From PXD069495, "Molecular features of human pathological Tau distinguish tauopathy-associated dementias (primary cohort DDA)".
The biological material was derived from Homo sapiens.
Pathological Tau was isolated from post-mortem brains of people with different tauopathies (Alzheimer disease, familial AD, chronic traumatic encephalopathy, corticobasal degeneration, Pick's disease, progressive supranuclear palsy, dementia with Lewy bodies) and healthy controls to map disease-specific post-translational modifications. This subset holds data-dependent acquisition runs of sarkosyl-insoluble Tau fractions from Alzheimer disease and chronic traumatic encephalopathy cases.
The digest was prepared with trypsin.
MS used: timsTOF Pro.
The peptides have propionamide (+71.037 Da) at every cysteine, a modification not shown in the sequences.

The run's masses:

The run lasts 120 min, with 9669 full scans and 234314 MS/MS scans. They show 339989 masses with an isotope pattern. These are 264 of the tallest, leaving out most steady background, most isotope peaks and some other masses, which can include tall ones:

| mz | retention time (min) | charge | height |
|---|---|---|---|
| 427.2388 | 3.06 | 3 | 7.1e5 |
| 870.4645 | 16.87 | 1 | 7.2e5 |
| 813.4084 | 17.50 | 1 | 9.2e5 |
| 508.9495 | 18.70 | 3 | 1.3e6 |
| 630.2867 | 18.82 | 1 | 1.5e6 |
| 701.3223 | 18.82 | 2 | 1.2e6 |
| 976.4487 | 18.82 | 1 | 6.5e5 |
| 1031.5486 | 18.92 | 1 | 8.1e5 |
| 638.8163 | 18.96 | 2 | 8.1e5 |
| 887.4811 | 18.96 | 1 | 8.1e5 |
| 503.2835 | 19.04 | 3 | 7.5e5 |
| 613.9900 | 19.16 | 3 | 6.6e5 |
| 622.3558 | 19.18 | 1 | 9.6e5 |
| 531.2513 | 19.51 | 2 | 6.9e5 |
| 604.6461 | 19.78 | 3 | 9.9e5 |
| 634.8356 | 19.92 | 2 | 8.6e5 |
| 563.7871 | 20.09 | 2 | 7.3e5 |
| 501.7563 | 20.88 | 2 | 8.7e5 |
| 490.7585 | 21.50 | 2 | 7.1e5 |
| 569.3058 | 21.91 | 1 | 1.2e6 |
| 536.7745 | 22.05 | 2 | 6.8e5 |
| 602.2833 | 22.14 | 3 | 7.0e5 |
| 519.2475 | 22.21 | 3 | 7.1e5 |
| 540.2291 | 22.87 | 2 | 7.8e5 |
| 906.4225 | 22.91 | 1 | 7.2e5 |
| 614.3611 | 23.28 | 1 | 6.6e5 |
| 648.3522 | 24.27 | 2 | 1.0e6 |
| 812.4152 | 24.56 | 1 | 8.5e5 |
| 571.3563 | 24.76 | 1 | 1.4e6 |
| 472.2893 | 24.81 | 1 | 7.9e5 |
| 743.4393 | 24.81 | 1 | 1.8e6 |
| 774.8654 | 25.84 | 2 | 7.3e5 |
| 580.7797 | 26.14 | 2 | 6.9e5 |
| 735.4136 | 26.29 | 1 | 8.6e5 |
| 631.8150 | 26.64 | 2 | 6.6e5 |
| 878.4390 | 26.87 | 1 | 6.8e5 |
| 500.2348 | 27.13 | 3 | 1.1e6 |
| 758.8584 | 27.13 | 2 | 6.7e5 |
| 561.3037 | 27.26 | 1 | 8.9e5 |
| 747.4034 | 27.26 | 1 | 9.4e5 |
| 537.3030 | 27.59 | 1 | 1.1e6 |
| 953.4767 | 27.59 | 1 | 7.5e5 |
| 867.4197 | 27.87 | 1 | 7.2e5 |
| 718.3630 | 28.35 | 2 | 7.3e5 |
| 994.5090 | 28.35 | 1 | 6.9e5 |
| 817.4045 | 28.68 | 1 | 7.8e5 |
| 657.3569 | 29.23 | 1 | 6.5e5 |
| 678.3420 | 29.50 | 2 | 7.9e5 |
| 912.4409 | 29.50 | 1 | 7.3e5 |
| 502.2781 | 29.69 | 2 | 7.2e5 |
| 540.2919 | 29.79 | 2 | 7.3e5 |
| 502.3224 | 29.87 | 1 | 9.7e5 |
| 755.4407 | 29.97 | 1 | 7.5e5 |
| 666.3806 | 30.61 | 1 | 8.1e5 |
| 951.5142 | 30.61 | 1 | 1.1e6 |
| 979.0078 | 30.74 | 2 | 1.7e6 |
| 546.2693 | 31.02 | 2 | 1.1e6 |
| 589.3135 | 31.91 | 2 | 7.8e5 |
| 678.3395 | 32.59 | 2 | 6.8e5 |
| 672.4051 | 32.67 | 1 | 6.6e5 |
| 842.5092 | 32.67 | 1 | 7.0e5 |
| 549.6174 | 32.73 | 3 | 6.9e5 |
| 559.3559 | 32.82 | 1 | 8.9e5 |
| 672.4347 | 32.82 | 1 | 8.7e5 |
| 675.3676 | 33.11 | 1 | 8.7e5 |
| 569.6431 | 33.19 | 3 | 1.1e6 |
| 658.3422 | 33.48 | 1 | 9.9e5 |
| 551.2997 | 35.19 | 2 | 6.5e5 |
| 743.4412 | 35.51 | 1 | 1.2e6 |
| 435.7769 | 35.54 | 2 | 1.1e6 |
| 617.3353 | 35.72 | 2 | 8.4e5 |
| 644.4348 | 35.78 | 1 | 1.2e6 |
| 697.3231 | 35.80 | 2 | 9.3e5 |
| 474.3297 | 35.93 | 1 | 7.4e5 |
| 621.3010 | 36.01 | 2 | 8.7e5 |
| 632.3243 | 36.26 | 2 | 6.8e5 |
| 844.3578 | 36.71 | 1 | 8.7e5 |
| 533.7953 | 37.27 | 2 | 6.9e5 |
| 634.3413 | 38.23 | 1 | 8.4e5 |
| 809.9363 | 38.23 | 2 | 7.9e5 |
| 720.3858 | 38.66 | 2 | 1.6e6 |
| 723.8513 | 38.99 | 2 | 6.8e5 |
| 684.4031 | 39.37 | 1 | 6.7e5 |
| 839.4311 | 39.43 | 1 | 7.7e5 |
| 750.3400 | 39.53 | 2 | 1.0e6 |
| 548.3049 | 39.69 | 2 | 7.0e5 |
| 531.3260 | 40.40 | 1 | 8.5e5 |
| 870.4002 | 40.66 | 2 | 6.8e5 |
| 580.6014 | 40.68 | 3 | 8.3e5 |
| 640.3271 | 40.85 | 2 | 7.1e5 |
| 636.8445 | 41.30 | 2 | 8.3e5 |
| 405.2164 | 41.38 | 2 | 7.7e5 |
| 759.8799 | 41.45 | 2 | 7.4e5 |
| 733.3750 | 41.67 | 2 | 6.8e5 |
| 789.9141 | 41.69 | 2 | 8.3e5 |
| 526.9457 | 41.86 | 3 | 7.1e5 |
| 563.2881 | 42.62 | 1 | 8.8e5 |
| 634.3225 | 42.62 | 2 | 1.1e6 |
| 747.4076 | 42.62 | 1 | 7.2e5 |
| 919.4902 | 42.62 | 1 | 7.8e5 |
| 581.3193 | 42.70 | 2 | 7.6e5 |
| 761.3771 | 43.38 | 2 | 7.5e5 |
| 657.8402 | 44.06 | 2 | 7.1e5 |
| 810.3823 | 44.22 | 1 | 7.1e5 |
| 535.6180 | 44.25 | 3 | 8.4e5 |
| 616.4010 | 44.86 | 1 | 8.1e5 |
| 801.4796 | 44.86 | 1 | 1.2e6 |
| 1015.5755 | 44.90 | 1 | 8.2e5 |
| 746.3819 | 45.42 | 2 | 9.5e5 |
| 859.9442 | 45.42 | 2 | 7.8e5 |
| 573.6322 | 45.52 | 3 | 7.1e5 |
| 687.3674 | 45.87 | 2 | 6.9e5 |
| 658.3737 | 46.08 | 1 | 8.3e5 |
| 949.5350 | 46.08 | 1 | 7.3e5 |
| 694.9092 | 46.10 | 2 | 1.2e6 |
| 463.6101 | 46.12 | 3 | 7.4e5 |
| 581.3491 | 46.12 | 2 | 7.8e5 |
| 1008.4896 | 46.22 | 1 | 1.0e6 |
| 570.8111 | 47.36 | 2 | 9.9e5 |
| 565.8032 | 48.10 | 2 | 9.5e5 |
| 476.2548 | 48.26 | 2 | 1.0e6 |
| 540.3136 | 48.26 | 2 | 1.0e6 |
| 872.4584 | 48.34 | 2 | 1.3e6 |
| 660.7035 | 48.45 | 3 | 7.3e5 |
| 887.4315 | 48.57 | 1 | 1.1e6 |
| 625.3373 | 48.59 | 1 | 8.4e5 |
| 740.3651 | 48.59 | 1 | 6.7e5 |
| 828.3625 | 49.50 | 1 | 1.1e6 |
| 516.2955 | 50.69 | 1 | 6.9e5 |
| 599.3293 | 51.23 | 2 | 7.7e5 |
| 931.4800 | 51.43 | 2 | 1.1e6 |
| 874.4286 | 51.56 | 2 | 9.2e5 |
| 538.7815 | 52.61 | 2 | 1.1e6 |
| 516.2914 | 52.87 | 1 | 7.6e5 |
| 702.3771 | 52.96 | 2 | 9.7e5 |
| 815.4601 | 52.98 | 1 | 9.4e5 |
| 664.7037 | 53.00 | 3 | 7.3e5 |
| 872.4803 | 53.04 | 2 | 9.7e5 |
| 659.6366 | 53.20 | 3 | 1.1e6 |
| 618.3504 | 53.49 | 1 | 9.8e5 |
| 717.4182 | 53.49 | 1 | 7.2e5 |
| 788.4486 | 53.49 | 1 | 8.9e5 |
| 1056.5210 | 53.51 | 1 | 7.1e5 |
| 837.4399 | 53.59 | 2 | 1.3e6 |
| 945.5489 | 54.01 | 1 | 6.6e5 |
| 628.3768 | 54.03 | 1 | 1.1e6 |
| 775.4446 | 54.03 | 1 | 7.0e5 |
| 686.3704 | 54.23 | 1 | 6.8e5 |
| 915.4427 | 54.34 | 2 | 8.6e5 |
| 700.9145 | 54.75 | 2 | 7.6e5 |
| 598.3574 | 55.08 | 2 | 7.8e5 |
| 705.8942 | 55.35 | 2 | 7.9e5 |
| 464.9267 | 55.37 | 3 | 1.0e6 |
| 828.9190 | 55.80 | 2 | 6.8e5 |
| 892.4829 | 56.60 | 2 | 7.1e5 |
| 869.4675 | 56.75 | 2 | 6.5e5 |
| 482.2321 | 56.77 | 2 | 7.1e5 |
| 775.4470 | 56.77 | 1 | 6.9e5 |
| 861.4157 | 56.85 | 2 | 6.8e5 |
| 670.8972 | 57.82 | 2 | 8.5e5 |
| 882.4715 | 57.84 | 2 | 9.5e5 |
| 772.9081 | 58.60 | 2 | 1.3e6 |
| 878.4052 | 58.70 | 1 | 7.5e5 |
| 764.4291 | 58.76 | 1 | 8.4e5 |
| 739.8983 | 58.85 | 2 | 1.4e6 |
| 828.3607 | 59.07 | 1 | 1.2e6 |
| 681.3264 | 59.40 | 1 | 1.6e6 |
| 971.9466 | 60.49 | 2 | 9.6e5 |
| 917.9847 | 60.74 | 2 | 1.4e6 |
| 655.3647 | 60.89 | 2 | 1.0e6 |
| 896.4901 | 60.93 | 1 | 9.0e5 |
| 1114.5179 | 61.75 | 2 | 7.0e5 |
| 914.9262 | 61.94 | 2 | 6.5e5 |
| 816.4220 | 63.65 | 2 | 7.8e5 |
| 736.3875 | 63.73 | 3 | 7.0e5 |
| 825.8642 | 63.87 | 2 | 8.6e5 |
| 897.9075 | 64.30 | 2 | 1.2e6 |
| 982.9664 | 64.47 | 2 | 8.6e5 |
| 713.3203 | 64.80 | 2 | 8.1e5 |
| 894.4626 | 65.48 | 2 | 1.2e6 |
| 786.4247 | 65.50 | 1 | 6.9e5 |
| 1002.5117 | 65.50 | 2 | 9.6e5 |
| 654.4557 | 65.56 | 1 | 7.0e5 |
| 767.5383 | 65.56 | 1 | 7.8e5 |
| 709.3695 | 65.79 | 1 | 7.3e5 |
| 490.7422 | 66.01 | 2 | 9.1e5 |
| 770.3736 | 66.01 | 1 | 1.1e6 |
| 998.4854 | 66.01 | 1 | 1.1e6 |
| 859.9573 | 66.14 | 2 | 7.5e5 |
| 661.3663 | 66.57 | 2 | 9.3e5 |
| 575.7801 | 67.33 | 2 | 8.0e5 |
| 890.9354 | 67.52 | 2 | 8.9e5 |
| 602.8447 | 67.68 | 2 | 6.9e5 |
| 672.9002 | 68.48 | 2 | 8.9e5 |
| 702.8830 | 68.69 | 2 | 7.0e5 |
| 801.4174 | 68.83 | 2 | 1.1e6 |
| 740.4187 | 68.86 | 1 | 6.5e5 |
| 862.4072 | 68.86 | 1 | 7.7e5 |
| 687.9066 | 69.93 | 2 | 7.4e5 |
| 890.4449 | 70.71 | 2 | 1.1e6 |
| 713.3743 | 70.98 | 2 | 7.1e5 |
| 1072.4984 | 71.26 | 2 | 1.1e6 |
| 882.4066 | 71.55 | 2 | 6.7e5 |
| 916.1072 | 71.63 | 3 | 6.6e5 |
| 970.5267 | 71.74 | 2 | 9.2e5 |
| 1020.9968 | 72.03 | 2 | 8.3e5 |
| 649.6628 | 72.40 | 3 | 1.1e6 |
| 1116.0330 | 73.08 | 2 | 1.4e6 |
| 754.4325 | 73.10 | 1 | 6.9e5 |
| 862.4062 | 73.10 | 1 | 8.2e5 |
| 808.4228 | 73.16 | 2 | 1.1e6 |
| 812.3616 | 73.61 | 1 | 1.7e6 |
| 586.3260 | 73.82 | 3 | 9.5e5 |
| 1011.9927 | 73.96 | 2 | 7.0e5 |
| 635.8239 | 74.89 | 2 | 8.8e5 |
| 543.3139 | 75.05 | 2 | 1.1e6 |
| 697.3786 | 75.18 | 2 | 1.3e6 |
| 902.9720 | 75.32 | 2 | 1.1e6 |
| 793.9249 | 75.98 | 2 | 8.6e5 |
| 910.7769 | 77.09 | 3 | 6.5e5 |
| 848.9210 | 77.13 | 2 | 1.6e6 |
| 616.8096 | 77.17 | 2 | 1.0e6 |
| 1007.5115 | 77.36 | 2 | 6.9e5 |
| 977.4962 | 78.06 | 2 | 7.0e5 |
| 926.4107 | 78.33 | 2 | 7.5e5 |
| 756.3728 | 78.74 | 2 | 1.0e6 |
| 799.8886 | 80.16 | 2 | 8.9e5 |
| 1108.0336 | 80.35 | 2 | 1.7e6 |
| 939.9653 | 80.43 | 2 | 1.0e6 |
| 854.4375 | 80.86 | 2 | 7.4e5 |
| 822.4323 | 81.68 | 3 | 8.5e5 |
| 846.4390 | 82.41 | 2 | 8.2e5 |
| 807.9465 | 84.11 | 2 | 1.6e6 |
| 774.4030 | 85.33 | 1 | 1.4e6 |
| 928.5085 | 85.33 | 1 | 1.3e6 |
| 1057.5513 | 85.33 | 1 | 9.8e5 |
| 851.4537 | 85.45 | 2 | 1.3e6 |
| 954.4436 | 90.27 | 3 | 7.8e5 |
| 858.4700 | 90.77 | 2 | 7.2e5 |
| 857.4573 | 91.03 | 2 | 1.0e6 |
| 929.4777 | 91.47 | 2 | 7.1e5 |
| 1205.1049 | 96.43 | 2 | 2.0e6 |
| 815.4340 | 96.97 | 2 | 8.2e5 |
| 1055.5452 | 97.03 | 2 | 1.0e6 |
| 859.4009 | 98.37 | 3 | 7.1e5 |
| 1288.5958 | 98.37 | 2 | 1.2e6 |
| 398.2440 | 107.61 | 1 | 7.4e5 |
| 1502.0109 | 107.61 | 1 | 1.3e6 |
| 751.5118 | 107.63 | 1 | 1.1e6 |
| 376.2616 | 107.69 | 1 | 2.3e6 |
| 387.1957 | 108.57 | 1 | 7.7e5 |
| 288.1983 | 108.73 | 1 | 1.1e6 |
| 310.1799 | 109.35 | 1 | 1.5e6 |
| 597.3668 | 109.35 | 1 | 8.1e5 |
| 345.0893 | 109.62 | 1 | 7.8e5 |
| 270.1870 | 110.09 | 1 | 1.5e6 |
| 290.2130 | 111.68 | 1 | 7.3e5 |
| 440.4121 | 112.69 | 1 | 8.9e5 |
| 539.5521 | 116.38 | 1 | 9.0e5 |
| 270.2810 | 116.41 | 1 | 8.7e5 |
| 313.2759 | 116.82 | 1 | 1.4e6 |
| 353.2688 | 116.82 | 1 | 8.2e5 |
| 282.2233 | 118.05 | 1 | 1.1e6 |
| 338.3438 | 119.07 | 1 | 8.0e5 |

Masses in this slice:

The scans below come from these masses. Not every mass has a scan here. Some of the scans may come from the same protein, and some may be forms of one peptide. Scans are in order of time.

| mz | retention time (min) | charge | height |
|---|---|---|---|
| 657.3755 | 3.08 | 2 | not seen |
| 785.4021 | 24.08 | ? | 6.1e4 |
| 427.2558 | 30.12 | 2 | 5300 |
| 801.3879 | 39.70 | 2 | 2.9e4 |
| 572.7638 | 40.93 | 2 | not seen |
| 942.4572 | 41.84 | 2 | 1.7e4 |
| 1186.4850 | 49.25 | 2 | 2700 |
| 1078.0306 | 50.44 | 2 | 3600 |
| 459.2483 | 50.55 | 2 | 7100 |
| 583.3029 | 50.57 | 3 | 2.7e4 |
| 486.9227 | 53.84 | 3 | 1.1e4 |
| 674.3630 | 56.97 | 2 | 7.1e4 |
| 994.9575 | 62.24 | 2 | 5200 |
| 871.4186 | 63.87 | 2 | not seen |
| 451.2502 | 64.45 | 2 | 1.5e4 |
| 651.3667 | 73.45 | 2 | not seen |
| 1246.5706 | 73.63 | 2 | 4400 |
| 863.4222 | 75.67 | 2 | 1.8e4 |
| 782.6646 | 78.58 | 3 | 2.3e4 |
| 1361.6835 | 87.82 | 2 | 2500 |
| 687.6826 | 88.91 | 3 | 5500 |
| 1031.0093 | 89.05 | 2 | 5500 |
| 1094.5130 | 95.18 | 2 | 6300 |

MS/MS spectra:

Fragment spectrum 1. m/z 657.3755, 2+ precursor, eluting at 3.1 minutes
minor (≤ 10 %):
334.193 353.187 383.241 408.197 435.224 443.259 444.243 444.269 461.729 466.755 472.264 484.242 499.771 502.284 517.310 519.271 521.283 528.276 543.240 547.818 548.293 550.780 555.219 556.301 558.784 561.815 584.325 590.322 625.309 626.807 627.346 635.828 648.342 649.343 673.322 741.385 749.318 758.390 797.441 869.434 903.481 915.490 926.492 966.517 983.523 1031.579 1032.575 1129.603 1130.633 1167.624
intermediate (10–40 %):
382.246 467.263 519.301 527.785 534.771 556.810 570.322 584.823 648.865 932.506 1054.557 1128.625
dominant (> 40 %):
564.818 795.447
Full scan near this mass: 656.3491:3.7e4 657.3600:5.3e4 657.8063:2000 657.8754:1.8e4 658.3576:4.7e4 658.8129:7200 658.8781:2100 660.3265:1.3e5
Peak annotations: nothing assigned
Possible peptides: not identified

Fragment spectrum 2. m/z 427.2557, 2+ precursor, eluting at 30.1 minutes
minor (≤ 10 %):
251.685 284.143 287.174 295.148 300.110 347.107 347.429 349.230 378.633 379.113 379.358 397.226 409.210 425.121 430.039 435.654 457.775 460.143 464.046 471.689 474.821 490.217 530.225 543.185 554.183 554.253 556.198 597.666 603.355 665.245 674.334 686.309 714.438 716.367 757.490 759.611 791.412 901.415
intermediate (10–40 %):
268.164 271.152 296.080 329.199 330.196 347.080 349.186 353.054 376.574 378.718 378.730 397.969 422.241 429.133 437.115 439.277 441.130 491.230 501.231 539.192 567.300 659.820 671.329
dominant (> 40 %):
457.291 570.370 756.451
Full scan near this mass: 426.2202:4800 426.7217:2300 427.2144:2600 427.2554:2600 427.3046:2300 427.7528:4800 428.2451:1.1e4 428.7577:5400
Peak annotations:
284.143  b_2
329.199  y_3
378.730  y_6²⁺
397.226  b_3
439.277  y_4-H2O
457.291  y_4
570.370  y_5
756.451  y_6
Possible peptides:
1. PWLKPGR (confidence 90%)
From: Isoform 3 of Myelin basic protein (MBP, P02686-3)

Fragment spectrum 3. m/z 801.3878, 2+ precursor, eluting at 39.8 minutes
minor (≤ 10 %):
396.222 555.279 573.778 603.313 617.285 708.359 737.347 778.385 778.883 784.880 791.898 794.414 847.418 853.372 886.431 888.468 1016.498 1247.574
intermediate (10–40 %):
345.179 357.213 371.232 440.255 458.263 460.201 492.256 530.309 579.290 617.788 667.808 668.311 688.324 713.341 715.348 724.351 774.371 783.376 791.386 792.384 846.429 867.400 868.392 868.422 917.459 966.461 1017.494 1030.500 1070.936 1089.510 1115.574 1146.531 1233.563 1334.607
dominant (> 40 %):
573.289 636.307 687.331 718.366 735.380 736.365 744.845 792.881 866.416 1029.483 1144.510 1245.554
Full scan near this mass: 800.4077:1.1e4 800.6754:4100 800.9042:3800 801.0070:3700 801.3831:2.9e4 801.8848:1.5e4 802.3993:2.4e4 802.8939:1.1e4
Peak annotations:
345.179  internal DKT
357.213  b_3
440.255  b_4-H2O
458.263  b_4
460.201  internal DKTD
492.256  y_4
555.279  b_5-H2O
573.289  b_5
579.290  y_5
636.307  y_6
687.331  y_12²⁺
735.380  y_7
744.845  y_13²⁺
792.384  prec-H2O²⁺
792.881  prec-NH3²⁺
866.416  y_8
867.400  b_7
966.461  b_8
1029.483  y_9
1144.510  y_10
1245.554  y_11
Possible peptides:
1. IDKTDYMVGSYGPR (confidence 99%)
From: Rho GDP-dissociation inhibitor 1 (ARHGDIA, P52565)

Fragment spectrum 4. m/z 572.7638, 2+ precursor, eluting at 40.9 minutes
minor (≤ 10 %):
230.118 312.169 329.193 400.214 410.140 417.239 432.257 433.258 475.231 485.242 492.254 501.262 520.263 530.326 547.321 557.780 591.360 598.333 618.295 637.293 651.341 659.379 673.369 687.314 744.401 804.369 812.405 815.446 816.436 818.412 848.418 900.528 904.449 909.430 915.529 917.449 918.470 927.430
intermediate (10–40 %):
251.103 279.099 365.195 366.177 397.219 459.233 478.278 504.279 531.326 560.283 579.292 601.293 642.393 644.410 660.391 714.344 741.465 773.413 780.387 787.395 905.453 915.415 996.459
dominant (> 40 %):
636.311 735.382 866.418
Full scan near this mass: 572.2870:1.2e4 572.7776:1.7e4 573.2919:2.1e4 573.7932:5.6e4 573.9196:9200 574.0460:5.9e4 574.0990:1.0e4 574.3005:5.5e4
Relative to scan 3, the neutral mass is about 457.25 Da lighter. Recurring here: scan 3's y_4, y_5, y_6, y_7 and y_8.
Peak annotations:
251.103  a_2
279.099  b_2
312.169  y_3-NH3
329.193  y_3
410.140  b_3
475.231  y_4-NH3
492.254  y_4
579.292  y_5
618.295  y_6-H2O
636.311  y_6
735.382  y_7
848.418  y_8-H2O
866.418  y_8
Possible peptides:
1. DYMVGSYGPR (confidence 99%)
From: Rho GDP-dissociation inhibitor 1 (ARHGDIA, P52565)

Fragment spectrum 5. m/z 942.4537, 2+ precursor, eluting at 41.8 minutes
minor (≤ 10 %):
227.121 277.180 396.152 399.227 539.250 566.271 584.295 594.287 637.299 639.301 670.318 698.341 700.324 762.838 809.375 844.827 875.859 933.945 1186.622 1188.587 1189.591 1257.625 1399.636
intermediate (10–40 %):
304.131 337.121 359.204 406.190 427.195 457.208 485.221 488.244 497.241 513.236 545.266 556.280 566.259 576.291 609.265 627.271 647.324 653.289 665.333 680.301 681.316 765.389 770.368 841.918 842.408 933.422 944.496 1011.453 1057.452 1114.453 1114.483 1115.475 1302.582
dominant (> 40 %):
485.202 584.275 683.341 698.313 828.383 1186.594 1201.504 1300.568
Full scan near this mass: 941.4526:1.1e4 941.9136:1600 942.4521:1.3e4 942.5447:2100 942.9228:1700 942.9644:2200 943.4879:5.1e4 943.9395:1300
Peak annotations:
406.190  y_3
427.195  b_6
545.266  y_11²⁺
576.291  y_5
609.265  b_8-H2O
627.271  b_8
647.324  y_6
670.318  a_9
680.301  b_9-H2O
698.313  b_9
841.918  y_18²⁺
933.945  prec-NH3²⁺
1186.594  y_12
1257.625  y_13
Possible peptides:
1. GGSPGAAEAPGSAQVAGLCGR (confidence 90%)
From: Amyloid beta precursor like protein 1 (APLP1, P51693)

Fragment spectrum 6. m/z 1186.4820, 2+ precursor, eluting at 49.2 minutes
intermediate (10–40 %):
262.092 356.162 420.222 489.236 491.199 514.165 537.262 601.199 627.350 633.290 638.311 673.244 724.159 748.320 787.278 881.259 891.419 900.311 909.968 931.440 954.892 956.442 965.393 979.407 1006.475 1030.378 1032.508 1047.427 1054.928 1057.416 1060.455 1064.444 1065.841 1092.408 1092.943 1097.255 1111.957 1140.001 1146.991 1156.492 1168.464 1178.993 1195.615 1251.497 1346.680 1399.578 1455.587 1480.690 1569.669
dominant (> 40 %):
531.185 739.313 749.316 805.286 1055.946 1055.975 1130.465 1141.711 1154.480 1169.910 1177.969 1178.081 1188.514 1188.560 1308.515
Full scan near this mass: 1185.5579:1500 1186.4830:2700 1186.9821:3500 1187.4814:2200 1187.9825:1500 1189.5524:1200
Peak annotations:
489.236  y_5
514.165  b_5-NH3
531.185  b_5
601.199  b_6-NH3
633.290  y_7
748.320  y_8
1047.427  b_10-NH3
1055.946  y_22²⁺
1064.444  b_10
1154.480  prec-CH4SO²⁺
1177.969  prec-NH3²⁺
1251.497  y_13
1308.515  y_14
1455.587  y_15
Possible peptides:
1. NM[Oxidation]PGDSADLFGDGTTEDGSAAN[Deamidated]GR (confidence 40%)
2. NMP[Oxidation]GDSADLFGDGTTEDGSAAN[Deamidated]GR (confidence 40%)
The fragments leave the site open.
From: Caytaxin (ATCAY, Q86WG3), if the peptide is right

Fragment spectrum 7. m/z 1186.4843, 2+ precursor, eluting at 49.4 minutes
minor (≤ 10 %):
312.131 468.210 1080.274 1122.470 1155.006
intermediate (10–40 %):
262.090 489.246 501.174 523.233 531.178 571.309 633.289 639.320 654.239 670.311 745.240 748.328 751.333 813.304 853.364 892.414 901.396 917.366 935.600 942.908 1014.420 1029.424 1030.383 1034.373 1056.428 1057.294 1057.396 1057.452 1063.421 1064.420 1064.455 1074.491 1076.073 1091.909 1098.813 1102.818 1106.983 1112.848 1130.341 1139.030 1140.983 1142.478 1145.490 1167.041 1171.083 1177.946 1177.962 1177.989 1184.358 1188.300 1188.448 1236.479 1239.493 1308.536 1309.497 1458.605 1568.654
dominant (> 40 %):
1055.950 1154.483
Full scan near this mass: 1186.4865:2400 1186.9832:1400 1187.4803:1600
Peak annotations:
262.090  b_2
489.246  y_5
531.178  b_5
633.289  y_7
748.328  y_8
853.364  b_9-CH4SO
917.366  b_9
1055.950  y_22²⁺
1057.452  b_11-CH4SO
1064.420  b_10
1154.483  prec-CH4SO²⁺
1177.962  prec-NH3²⁺
1236.479  b_12
1308.536  y_14
1568.654  y_16
Possible peptides:
1. NM[Oxidation]PGDSADLFGDGTTEDGSAAN[Deamidated]GR (confidence 55%)
From: Caytaxin (ATCAY, Q86WG3), if the peptide is right

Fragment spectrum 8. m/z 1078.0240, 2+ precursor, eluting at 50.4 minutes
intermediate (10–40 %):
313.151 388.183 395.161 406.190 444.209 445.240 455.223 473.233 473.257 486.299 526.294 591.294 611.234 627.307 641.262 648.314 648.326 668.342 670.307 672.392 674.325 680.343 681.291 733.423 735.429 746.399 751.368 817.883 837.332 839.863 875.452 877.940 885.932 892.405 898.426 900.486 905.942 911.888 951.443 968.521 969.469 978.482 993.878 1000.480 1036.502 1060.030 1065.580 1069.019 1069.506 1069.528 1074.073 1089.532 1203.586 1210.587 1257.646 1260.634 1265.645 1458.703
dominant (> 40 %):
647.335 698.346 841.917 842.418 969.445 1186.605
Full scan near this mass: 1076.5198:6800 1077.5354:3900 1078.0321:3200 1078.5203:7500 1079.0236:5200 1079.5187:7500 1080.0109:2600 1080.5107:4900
Against scan 5, this peptide measures about 271.14 Da heavier. Recurring here: that scan's y_3, y_6, y_12, y_13 and y_18²⁺. Moved by the same mass: scan 5's b_6 to 698.346 (b_9 here), b_8 to 898.426 (b_11 here), b_9 to 969.469 (b_12 here).
Peak annotations:
313.151  internal SPGA
406.190  y_3
445.240  a_6
455.223  b_6-H2O
473.233  b_6
627.307  b_8
647.335  y_6
680.343  b_9-H2O
698.346  b_9
746.399  y_7
751.368  b_10-H2O
841.917  y_18²⁺
842.418  y_18²⁺ 13C
898.426  b_11
951.443  b_12-H2O
969.469  b_12
1069.019  prec-H2O²⁺
1069.528  prec-NH3²⁺
1089.532  y_11
1186.605  y_12
1210.587  b_15
1257.646  y_13
Possible peptides:
1. SLAGGSPGAAEAPGSAQVAGLCGR (confidence 90%)
From: Amyloid beta precursor like protein 1 (APLP1, P51693)

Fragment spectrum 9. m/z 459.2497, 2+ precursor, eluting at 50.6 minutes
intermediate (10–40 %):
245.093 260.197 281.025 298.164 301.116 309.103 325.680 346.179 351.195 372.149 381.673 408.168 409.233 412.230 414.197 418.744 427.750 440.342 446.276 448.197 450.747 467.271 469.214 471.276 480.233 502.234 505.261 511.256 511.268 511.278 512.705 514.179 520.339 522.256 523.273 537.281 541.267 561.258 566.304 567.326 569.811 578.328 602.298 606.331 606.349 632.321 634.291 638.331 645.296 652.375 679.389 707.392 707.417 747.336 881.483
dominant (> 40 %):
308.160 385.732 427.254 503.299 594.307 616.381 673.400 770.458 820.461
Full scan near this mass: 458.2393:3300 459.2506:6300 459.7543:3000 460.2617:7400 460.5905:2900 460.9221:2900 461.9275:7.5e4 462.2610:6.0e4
Peak annotations:
245.093  b_2
260.197  y_2
385.732  y_7²⁺
446.276  y_3
503.299  y_4
511.268  internal PGIGW
594.307  b_6-CH4SO
616.381  y_5
673.400  y_6
707.392  b_7-CH4SO
770.458  y_7
Possible peptides:
1. M[Oxidation]PGIGWLK (confidence 99%)
From: Caytaxin (ATCAY, Q86WG3)

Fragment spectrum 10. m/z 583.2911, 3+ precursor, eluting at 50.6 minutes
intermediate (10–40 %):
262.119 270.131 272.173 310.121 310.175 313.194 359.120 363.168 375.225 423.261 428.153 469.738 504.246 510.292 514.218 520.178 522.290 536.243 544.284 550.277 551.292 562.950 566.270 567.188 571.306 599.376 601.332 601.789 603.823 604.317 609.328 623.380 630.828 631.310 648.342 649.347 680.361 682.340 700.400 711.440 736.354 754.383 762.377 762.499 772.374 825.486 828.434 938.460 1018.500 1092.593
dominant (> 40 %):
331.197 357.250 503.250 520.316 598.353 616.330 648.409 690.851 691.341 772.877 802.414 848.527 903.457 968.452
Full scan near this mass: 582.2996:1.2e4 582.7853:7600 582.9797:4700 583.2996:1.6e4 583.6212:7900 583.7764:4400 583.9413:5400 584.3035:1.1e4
Peak annotations:
357.250  y_3
520.316  y_4
603.823  y_10²⁺
648.409  y_5
682.340  y_11-NH3²⁺
690.851  y_11²⁺
772.374  y_12²⁺
772.877  y_12²⁺ 13C
848.527  y_7
1092.593  y_9
Possible peptides:
1. GFYCNDESIKYPLK (confidence 99%)
From: Phospholipid phosphatase 3 (PLPP3, O14495)

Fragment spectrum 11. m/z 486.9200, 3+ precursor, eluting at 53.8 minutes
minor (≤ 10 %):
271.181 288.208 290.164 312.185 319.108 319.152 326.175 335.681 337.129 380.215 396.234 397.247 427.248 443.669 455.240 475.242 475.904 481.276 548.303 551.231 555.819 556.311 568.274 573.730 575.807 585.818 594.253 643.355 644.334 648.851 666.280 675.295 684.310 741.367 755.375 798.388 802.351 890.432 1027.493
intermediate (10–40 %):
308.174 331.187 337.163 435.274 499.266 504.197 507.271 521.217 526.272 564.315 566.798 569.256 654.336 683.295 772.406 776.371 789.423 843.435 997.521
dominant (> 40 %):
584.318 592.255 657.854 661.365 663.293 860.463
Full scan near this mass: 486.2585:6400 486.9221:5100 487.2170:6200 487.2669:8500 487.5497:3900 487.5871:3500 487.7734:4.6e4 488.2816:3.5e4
Peak annotations:
271.181  y_2-NH3
288.208  y_2
308.174  internal GLH
331.187  y_5²⁺
337.163  internal HAQ
435.274  y_3
455.240  internal FGLH
499.266  y_8²⁺
564.315  y_4
575.807  y_10-NH3²⁺
584.318  y_10²⁺
643.355  y_5-H2O
644.334  y_5-NH3
648.851  y_11-H2O²⁺
657.854  y_11²⁺
661.365  y_5
772.406  y_6-NH3
789.423  y_6
798.388  b_8
843.435  y_7-NH3
860.463  y_7
997.521  y_8
Possible peptides:
1. GSFGLHAQPEFLR (confidence 99%)
From: Membrane-associated phosphatidylinositol transfer protein 3 (PITPNM3, Q9BZ71)

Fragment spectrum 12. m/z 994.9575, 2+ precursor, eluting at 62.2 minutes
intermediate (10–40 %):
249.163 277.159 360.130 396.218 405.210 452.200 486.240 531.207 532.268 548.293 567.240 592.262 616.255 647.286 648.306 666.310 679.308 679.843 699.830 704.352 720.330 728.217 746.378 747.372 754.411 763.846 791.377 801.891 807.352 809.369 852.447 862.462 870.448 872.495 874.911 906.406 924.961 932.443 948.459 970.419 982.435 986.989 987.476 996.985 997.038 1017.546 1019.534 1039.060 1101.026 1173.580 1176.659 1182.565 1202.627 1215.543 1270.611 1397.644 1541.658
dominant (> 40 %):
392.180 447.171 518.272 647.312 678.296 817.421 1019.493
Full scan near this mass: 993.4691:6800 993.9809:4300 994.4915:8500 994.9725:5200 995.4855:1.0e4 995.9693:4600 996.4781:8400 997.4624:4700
Peak annotations:
249.163  a_2
277.159  b_2
392.180  b_3
518.272  y_5
592.262  b_5
647.312  y_6
720.330  b_6
746.378  y_7
763.846  y_14²⁺
807.352  b_7
817.421  y_8
948.459  y_9
970.419  b_8
1019.493  y_10
1182.565  y_11
1397.644  y_13
Possible peptides:
1. YLDAEQSYAMAVEAGQSR (confidence 99%)
From: Regulator of MON1-CCZ1 complex (RMC1, Q96DM3)

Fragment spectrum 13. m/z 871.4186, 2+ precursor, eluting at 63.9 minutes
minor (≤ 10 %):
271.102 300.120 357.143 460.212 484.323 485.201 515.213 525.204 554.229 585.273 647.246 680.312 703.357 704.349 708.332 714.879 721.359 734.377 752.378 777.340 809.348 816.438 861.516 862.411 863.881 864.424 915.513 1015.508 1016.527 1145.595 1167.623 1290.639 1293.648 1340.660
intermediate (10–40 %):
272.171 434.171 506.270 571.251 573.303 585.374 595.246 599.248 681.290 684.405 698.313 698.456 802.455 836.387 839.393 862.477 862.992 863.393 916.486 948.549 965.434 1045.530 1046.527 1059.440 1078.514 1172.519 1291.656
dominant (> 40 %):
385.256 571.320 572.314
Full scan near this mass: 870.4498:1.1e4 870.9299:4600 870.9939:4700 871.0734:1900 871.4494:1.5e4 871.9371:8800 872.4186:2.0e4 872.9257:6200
Peak annotations:
272.171  y_2
385.256  y_3
484.323  y_4
585.374  y_5
647.246  b_6
698.456  y_6
721.359  y_12²⁺
861.516  y_7
862.411  prec-H2O²⁺
948.549  y_8
1340.660  y_11
Possible peptides:
1. GDQTCAM[Oxidation]SYLTVLPR (confidence 99%)
From: Membrane-associated phosphatidylinositol transfer protein 3 (PITPNM3, Q9BZ71)

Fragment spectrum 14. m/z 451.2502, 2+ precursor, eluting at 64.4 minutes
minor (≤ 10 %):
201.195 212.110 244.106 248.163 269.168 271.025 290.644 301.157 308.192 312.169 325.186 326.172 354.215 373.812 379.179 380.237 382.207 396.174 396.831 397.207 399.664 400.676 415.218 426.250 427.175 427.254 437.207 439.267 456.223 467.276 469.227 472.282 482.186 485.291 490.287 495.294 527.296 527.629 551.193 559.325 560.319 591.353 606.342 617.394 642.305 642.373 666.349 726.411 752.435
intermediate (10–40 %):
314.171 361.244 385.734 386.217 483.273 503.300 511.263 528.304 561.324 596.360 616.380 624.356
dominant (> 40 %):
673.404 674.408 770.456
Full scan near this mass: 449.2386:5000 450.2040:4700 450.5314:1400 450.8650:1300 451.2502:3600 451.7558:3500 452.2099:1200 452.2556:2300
Relative to scan 9, the neutral mass is about 16.00 Da lighter. Shared peaks include that scan's y_4, y_5, y_6, y_7 and y_7²⁺.
Peak annotations:
325.186  internal PGIG
385.734  y_7²⁺
456.223  b_5
485.291  y_4-H2O
503.300  y_4
511.263  internal PGIGW
616.380  y_5
642.305  b_6
673.404  y_6
770.456  y_7
Possible peptides:
1. MPGIGWLK (confidence 99%)
From: Caytaxin (ATCAY, Q86WG3)

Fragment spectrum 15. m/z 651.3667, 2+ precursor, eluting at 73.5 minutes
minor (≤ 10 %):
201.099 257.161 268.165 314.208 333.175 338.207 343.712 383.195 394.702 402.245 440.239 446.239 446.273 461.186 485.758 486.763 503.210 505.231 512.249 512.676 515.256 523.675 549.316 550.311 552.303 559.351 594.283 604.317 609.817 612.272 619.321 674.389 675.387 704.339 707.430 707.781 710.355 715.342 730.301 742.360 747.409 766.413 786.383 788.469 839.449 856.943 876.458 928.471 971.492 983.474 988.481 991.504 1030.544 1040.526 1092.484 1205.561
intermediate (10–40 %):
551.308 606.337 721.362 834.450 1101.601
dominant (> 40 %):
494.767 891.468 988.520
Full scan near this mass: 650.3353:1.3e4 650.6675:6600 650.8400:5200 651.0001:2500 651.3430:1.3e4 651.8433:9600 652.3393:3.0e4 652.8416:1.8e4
Peak annotations:
257.161  y_2-NH3
268.165  internal LPG
314.208  b_3
383.195  internal PGLD
402.245  y_3
446.239  y_8²⁺
485.758  y_9-H2O²⁺
494.767  y_9²⁺
549.316  y_4
551.308  y_10²⁺
606.337  y_5
704.339  y_6-NH3
721.362  y_6
834.450  y_7
891.468  y_8
971.492  y_9-NH3
988.520  y_9
1101.601  y_10
Possible peptides:
1. TVLPGLDGFQVR (confidence 99%)
From: Membrane-associated phosphatidylinositol transfer protein 3 (PITPNM3, Q9BZ71)

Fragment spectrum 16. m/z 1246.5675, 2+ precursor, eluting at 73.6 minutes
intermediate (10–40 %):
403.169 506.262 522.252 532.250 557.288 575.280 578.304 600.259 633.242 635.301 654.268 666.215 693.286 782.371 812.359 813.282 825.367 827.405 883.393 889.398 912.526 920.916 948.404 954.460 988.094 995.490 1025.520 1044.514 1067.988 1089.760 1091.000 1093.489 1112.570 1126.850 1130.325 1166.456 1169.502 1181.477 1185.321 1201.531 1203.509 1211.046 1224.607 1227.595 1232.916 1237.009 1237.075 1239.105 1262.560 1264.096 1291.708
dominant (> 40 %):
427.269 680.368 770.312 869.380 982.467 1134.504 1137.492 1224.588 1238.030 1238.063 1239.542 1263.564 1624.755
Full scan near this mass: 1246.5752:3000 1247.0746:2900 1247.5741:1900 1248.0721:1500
Peak annotations:
506.262  y_6
600.259  b_5-H2O
635.301  y_7
782.371  y_8
869.380  b_7
920.916  b_16-NH3²⁺
982.467  b_8
1134.504  y_21²⁺
1224.588  b_10
1238.063  prec-NH3²⁺
Possible peptides:
1. [Glu->pyro-Glu]-EIETYHNLLEGGQEDFESSGAGK (confidence 25%)
From: Keratin, type I cytoskeletal 9 (KRT9, P35527) (or a close relative), a common contaminant, if the peptide is right

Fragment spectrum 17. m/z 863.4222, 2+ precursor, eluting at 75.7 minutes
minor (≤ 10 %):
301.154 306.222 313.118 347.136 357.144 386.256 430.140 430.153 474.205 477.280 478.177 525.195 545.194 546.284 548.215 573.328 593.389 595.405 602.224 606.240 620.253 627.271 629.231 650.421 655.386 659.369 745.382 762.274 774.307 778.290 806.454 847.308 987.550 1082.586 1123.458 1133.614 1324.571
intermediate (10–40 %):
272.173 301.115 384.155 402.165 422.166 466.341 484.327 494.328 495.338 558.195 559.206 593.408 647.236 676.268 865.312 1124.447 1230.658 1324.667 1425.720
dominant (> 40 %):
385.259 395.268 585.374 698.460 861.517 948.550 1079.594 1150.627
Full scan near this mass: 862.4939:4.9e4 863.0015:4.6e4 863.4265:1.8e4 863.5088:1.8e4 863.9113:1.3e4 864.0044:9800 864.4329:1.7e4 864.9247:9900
Relative to scan 13, the neutral mass is about 15.99 Da lighter. Shared peaks include scan 13's b_6, y_2, y_3, y_4, y_5, y_6, y_7 and y_8. Moved by the same mass: that scan's y_11 to 1324.667.
Peak annotations:
272.173  y_2
301.115  b_3
347.136  internal TCA
384.155  b_4-H2O
385.259  y_3
402.165  b_4
478.177  internal TCAM
484.327  y_4
558.195  b_5-H2O
585.374  y_5
629.231  b_6-H2O
647.236  b_6
698.460  y_6
778.290  b_7
847.308  b_8-H2O
861.517  y_7
865.312  b_8
948.550  y_8
1079.594  y_9
1123.458  b_10-H2O
1124.447  b_10-NH3
1133.614  y_10-NH3
1150.627  y_10
1324.571  b_12-NH3
1324.667  y_11
1425.720  y_12
Possible peptides:
1. GDQTCAMSYLTVLPR (confidence 99%)
From: Membrane-associated phosphatidylinositol transfer protein 3 (PITPNM3, Q9BZ71)
Looks chimeric with: LPLAVVGSNTIIEVNGK, 2+, precursor 862.50. Ions: b_4 395.268, b_7 650.421, y_6 659.369, y_9 987.550

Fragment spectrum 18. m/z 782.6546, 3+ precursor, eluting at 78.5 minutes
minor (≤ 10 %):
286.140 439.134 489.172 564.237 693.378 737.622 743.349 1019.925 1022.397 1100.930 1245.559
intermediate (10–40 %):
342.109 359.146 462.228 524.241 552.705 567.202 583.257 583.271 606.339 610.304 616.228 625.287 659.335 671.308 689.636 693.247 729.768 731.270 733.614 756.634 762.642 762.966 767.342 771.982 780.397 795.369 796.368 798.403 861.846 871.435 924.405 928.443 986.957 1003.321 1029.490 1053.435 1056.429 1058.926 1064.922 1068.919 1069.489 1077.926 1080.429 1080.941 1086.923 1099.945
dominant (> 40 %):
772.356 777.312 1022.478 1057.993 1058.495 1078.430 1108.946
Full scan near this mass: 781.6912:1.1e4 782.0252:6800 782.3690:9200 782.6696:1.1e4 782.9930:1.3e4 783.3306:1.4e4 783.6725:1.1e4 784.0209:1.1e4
Peak annotations:
693.378  y_5
780.397  y_6
1069.489  y_8
1099.945  y_18²⁺
Possible peptides:
1. M[Oxidation]YNFENGSCSGDCSNYIQR (confidence 60%)
From: Isoform 4 of GLIPR1-like protein 2 (GLIPR1L2, Q4G1C9-4), if the peptide is right

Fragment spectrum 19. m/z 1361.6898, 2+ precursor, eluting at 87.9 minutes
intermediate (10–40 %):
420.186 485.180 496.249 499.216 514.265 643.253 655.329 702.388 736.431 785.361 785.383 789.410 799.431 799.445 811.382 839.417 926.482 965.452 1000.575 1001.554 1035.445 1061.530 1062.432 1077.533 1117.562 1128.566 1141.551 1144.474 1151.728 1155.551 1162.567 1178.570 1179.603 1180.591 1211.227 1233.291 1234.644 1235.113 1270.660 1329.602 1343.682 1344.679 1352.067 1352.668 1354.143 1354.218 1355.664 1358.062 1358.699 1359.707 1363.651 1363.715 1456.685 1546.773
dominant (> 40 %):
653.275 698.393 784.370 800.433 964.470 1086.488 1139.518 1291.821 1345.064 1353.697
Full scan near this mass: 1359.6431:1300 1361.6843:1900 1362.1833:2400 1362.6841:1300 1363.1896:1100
Peak annotations:
485.180  b_5-NH3
698.393  y_7
784.370  b_8-NH3
799.445  y_8
964.470  b_9
1077.533  b_10
1178.570  b_11
1352.668  prec-H2O²⁺
1358.699  y_13
Possible peptides:
1. QGAACSVLYLTSVETESLTGPQAVAR (confidence 60%)
From: Tensin-2 (TNS2, Q63HR2), if the peptide is right

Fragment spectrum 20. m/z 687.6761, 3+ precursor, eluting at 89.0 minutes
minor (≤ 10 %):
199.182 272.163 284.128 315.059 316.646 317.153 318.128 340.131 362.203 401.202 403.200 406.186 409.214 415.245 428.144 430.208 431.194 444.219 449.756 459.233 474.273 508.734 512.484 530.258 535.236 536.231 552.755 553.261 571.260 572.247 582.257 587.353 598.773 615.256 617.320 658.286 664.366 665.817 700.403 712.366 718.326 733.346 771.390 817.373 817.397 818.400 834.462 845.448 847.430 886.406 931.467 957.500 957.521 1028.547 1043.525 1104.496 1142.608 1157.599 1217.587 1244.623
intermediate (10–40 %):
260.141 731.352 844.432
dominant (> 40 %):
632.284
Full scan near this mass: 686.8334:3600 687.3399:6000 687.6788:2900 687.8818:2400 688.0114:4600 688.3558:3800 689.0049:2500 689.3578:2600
Peak annotations:
260.141  a_2
316.646  y_5²⁺
401.202  internal SEAL
406.186  y_3
431.194  internal PGEF
530.258  internal PGEFV
535.236  y_4
571.260  b_5
615.256  y_5-NH3
632.284  y_5
718.326  b_6
731.352  y_6
817.397  b_7
844.432  y_7
886.406  b_8-H2O
957.521  y_8
1028.547  y_9
1104.496  b_10
1157.599  y_10
1217.587  b_11
1244.623  y_11
Possible peptides:
1. CLPGEFVSEALLVPEGCR (confidence 99%)
From: Amyloid beta precursor like protein 1 (APLP1, P51693)

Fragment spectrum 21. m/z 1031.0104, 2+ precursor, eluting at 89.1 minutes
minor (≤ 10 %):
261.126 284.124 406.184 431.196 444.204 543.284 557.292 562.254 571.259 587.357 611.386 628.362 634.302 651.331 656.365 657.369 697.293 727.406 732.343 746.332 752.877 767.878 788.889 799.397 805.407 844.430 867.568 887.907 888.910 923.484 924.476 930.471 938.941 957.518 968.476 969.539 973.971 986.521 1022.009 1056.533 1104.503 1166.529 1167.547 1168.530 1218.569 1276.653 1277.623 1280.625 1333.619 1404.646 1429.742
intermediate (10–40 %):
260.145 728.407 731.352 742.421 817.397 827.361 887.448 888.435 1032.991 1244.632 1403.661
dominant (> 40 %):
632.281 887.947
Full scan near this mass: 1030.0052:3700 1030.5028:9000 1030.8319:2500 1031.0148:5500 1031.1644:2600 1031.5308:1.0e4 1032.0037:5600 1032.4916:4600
Same neutral mass as scan 20, at another charge and at about the same time. Recurring here: scan 20's b_7, b_10, y_3, y_5, y_6, y_7, y_8 and y_11.
Peak annotations:
260.145  a_2
284.124  internal PGE
406.184  y_3
431.196  internal PGEF
571.259  b_5
632.281  y_5
731.352  y_6
817.397  b_7
844.430  y_7
887.448  y_16²⁺
957.518  y_8
1022.009  prec-H2O²⁺
1104.503  b_10
1244.632  y_11
1429.742  b_13
Possible peptides:
1. CLPGEFVSEALLVPEGCR (confidence 90%)
From: Amyloid beta precursor like protein 1 (APLP1, P51693)

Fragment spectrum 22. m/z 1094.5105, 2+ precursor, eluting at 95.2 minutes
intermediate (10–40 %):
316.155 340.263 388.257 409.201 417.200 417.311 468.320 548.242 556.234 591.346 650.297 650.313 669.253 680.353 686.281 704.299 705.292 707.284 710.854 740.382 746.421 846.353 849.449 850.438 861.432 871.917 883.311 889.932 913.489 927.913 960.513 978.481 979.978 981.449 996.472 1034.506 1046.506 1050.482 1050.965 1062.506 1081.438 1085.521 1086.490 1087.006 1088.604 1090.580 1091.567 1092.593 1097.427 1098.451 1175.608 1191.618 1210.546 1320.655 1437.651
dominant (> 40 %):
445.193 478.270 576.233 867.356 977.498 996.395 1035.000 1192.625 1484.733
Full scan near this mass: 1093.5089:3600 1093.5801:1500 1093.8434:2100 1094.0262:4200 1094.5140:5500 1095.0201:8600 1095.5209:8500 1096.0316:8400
Peak annotations:
316.155  b_3
417.200  a_4
445.193  b_4
478.270  y_4
548.242  a_5
576.233  b_5
591.346  y_5
686.281  b_6-H2O
704.299  b_6
849.449  y_7
867.356  b_7
871.917  y_14²⁺
927.913  y_15-NH3²⁺
977.498  y_8
996.395  b_8
1050.482  y_17²⁺
1085.521  prec-NH3²⁺
1090.580  y_9
1097.427  b_9
1191.618  y_10
1192.625  y_10 13C
1210.546  b_10
1320.655  y_11
Possible peptides:
1. SDLEMQYETLQEELM[Oxidation]ALK as its M+1 isotope (confidence 60%)
2. SDLEMQYETLQ[Deamidated]EELM[Oxidation]ALK (confidence 30%)
The extra dalton could be deamidation or an isotope peak.
From: Keratin, type I cytoskeletal 9 (KRT9, P35527) (or a close relative), a common contaminant

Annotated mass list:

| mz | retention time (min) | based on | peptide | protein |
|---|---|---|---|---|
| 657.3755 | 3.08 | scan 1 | unlabelled | - |
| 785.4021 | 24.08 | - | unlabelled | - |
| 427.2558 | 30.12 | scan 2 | PWLKPGR | MBP |
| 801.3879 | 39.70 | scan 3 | IDKTDYMVGSYGPR | ARHGDIA |
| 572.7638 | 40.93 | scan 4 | DYMVGSYGPR | ARHGDIA |
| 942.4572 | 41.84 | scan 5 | GGSPGAAEAPGSAQVAGLCGR | APLP1 |
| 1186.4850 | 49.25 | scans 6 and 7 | NM[Oxidation]PGDSADLFGDGTTEDGSAAN[Deamidated]GR (uncertain) | ATCAY, if the peptide is right |
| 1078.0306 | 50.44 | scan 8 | SLAGGSPGAAEAPGSAQVAGLCGR | APLP1 |
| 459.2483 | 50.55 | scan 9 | M[Oxidation]PGIGWLK | ATCAY |
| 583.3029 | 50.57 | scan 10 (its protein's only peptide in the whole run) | GFYCNDESIKYPLK | PLPP3 (rests on one peptide) |
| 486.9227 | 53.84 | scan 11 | GSFGLHAQPEFLR | PITPNM3 |
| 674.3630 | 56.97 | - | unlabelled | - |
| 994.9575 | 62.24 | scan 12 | YLDAEQSYAMAVEAGQSR | RMC1 |
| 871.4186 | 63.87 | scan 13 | GDQTCAM[Oxidation]SYLTVLPR | PITPNM3 |
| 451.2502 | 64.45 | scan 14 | MPGIGWLK | ATCAY |
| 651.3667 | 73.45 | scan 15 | TVLPGLDGFQVR | PITPNM3 |
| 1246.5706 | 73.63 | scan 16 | [Glu->pyro-Glu]-EIETYHNLLEGGQEDFESSGAGK (only a guess) | KRT9 (or a close relative), a contaminant, if the peptide is right |
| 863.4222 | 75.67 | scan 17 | GDQTCAMSYLTVLPR | PITPNM3 |
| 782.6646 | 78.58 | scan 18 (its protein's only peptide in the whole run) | M[Oxidation]YNFENGSCSGDCSNYIQR (uncertain) | GLIPR1L2, if the peptide is right (rests on one peptide) |
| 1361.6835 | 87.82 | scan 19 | QGAACSVLYLTSVETESLTGPQAVAR (uncertain) | TNS2, if the peptide is right |
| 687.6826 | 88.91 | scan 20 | CLPGEFVSEALLVPEGCR | APLP1 |
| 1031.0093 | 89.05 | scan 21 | CLPGEFVSEALLVPEGCR | APLP1 |
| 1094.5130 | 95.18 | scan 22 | SDLEMQYETLQEELM[Oxidation]ALK as its M+1 isotope (uncertain) | KRT9 (or a close relative), a contaminant |

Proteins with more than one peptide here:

- Scans 3 and 4: 2 peptides of Rho GDP-dissociation inhibitor 1 (ARHGDIA, P52565). These scans cover residues 139-152 of its 204 residues.
- Scans 5, 8, 20 and 21: 3 peptides of Amyloid beta precursor like protein 1 (APLP1, P51693). These scans cover residues 39-62 and 140-157 of its 650 residues.
- Scans 11, 13, 15 and 17: 3 peptides of Membrane-associated phosphatidylinositol transfer protein 3 (PITPNM3, Q9BZ71). These scans cover residues 413-424, 720-734 and 906-918 of its 974 residues.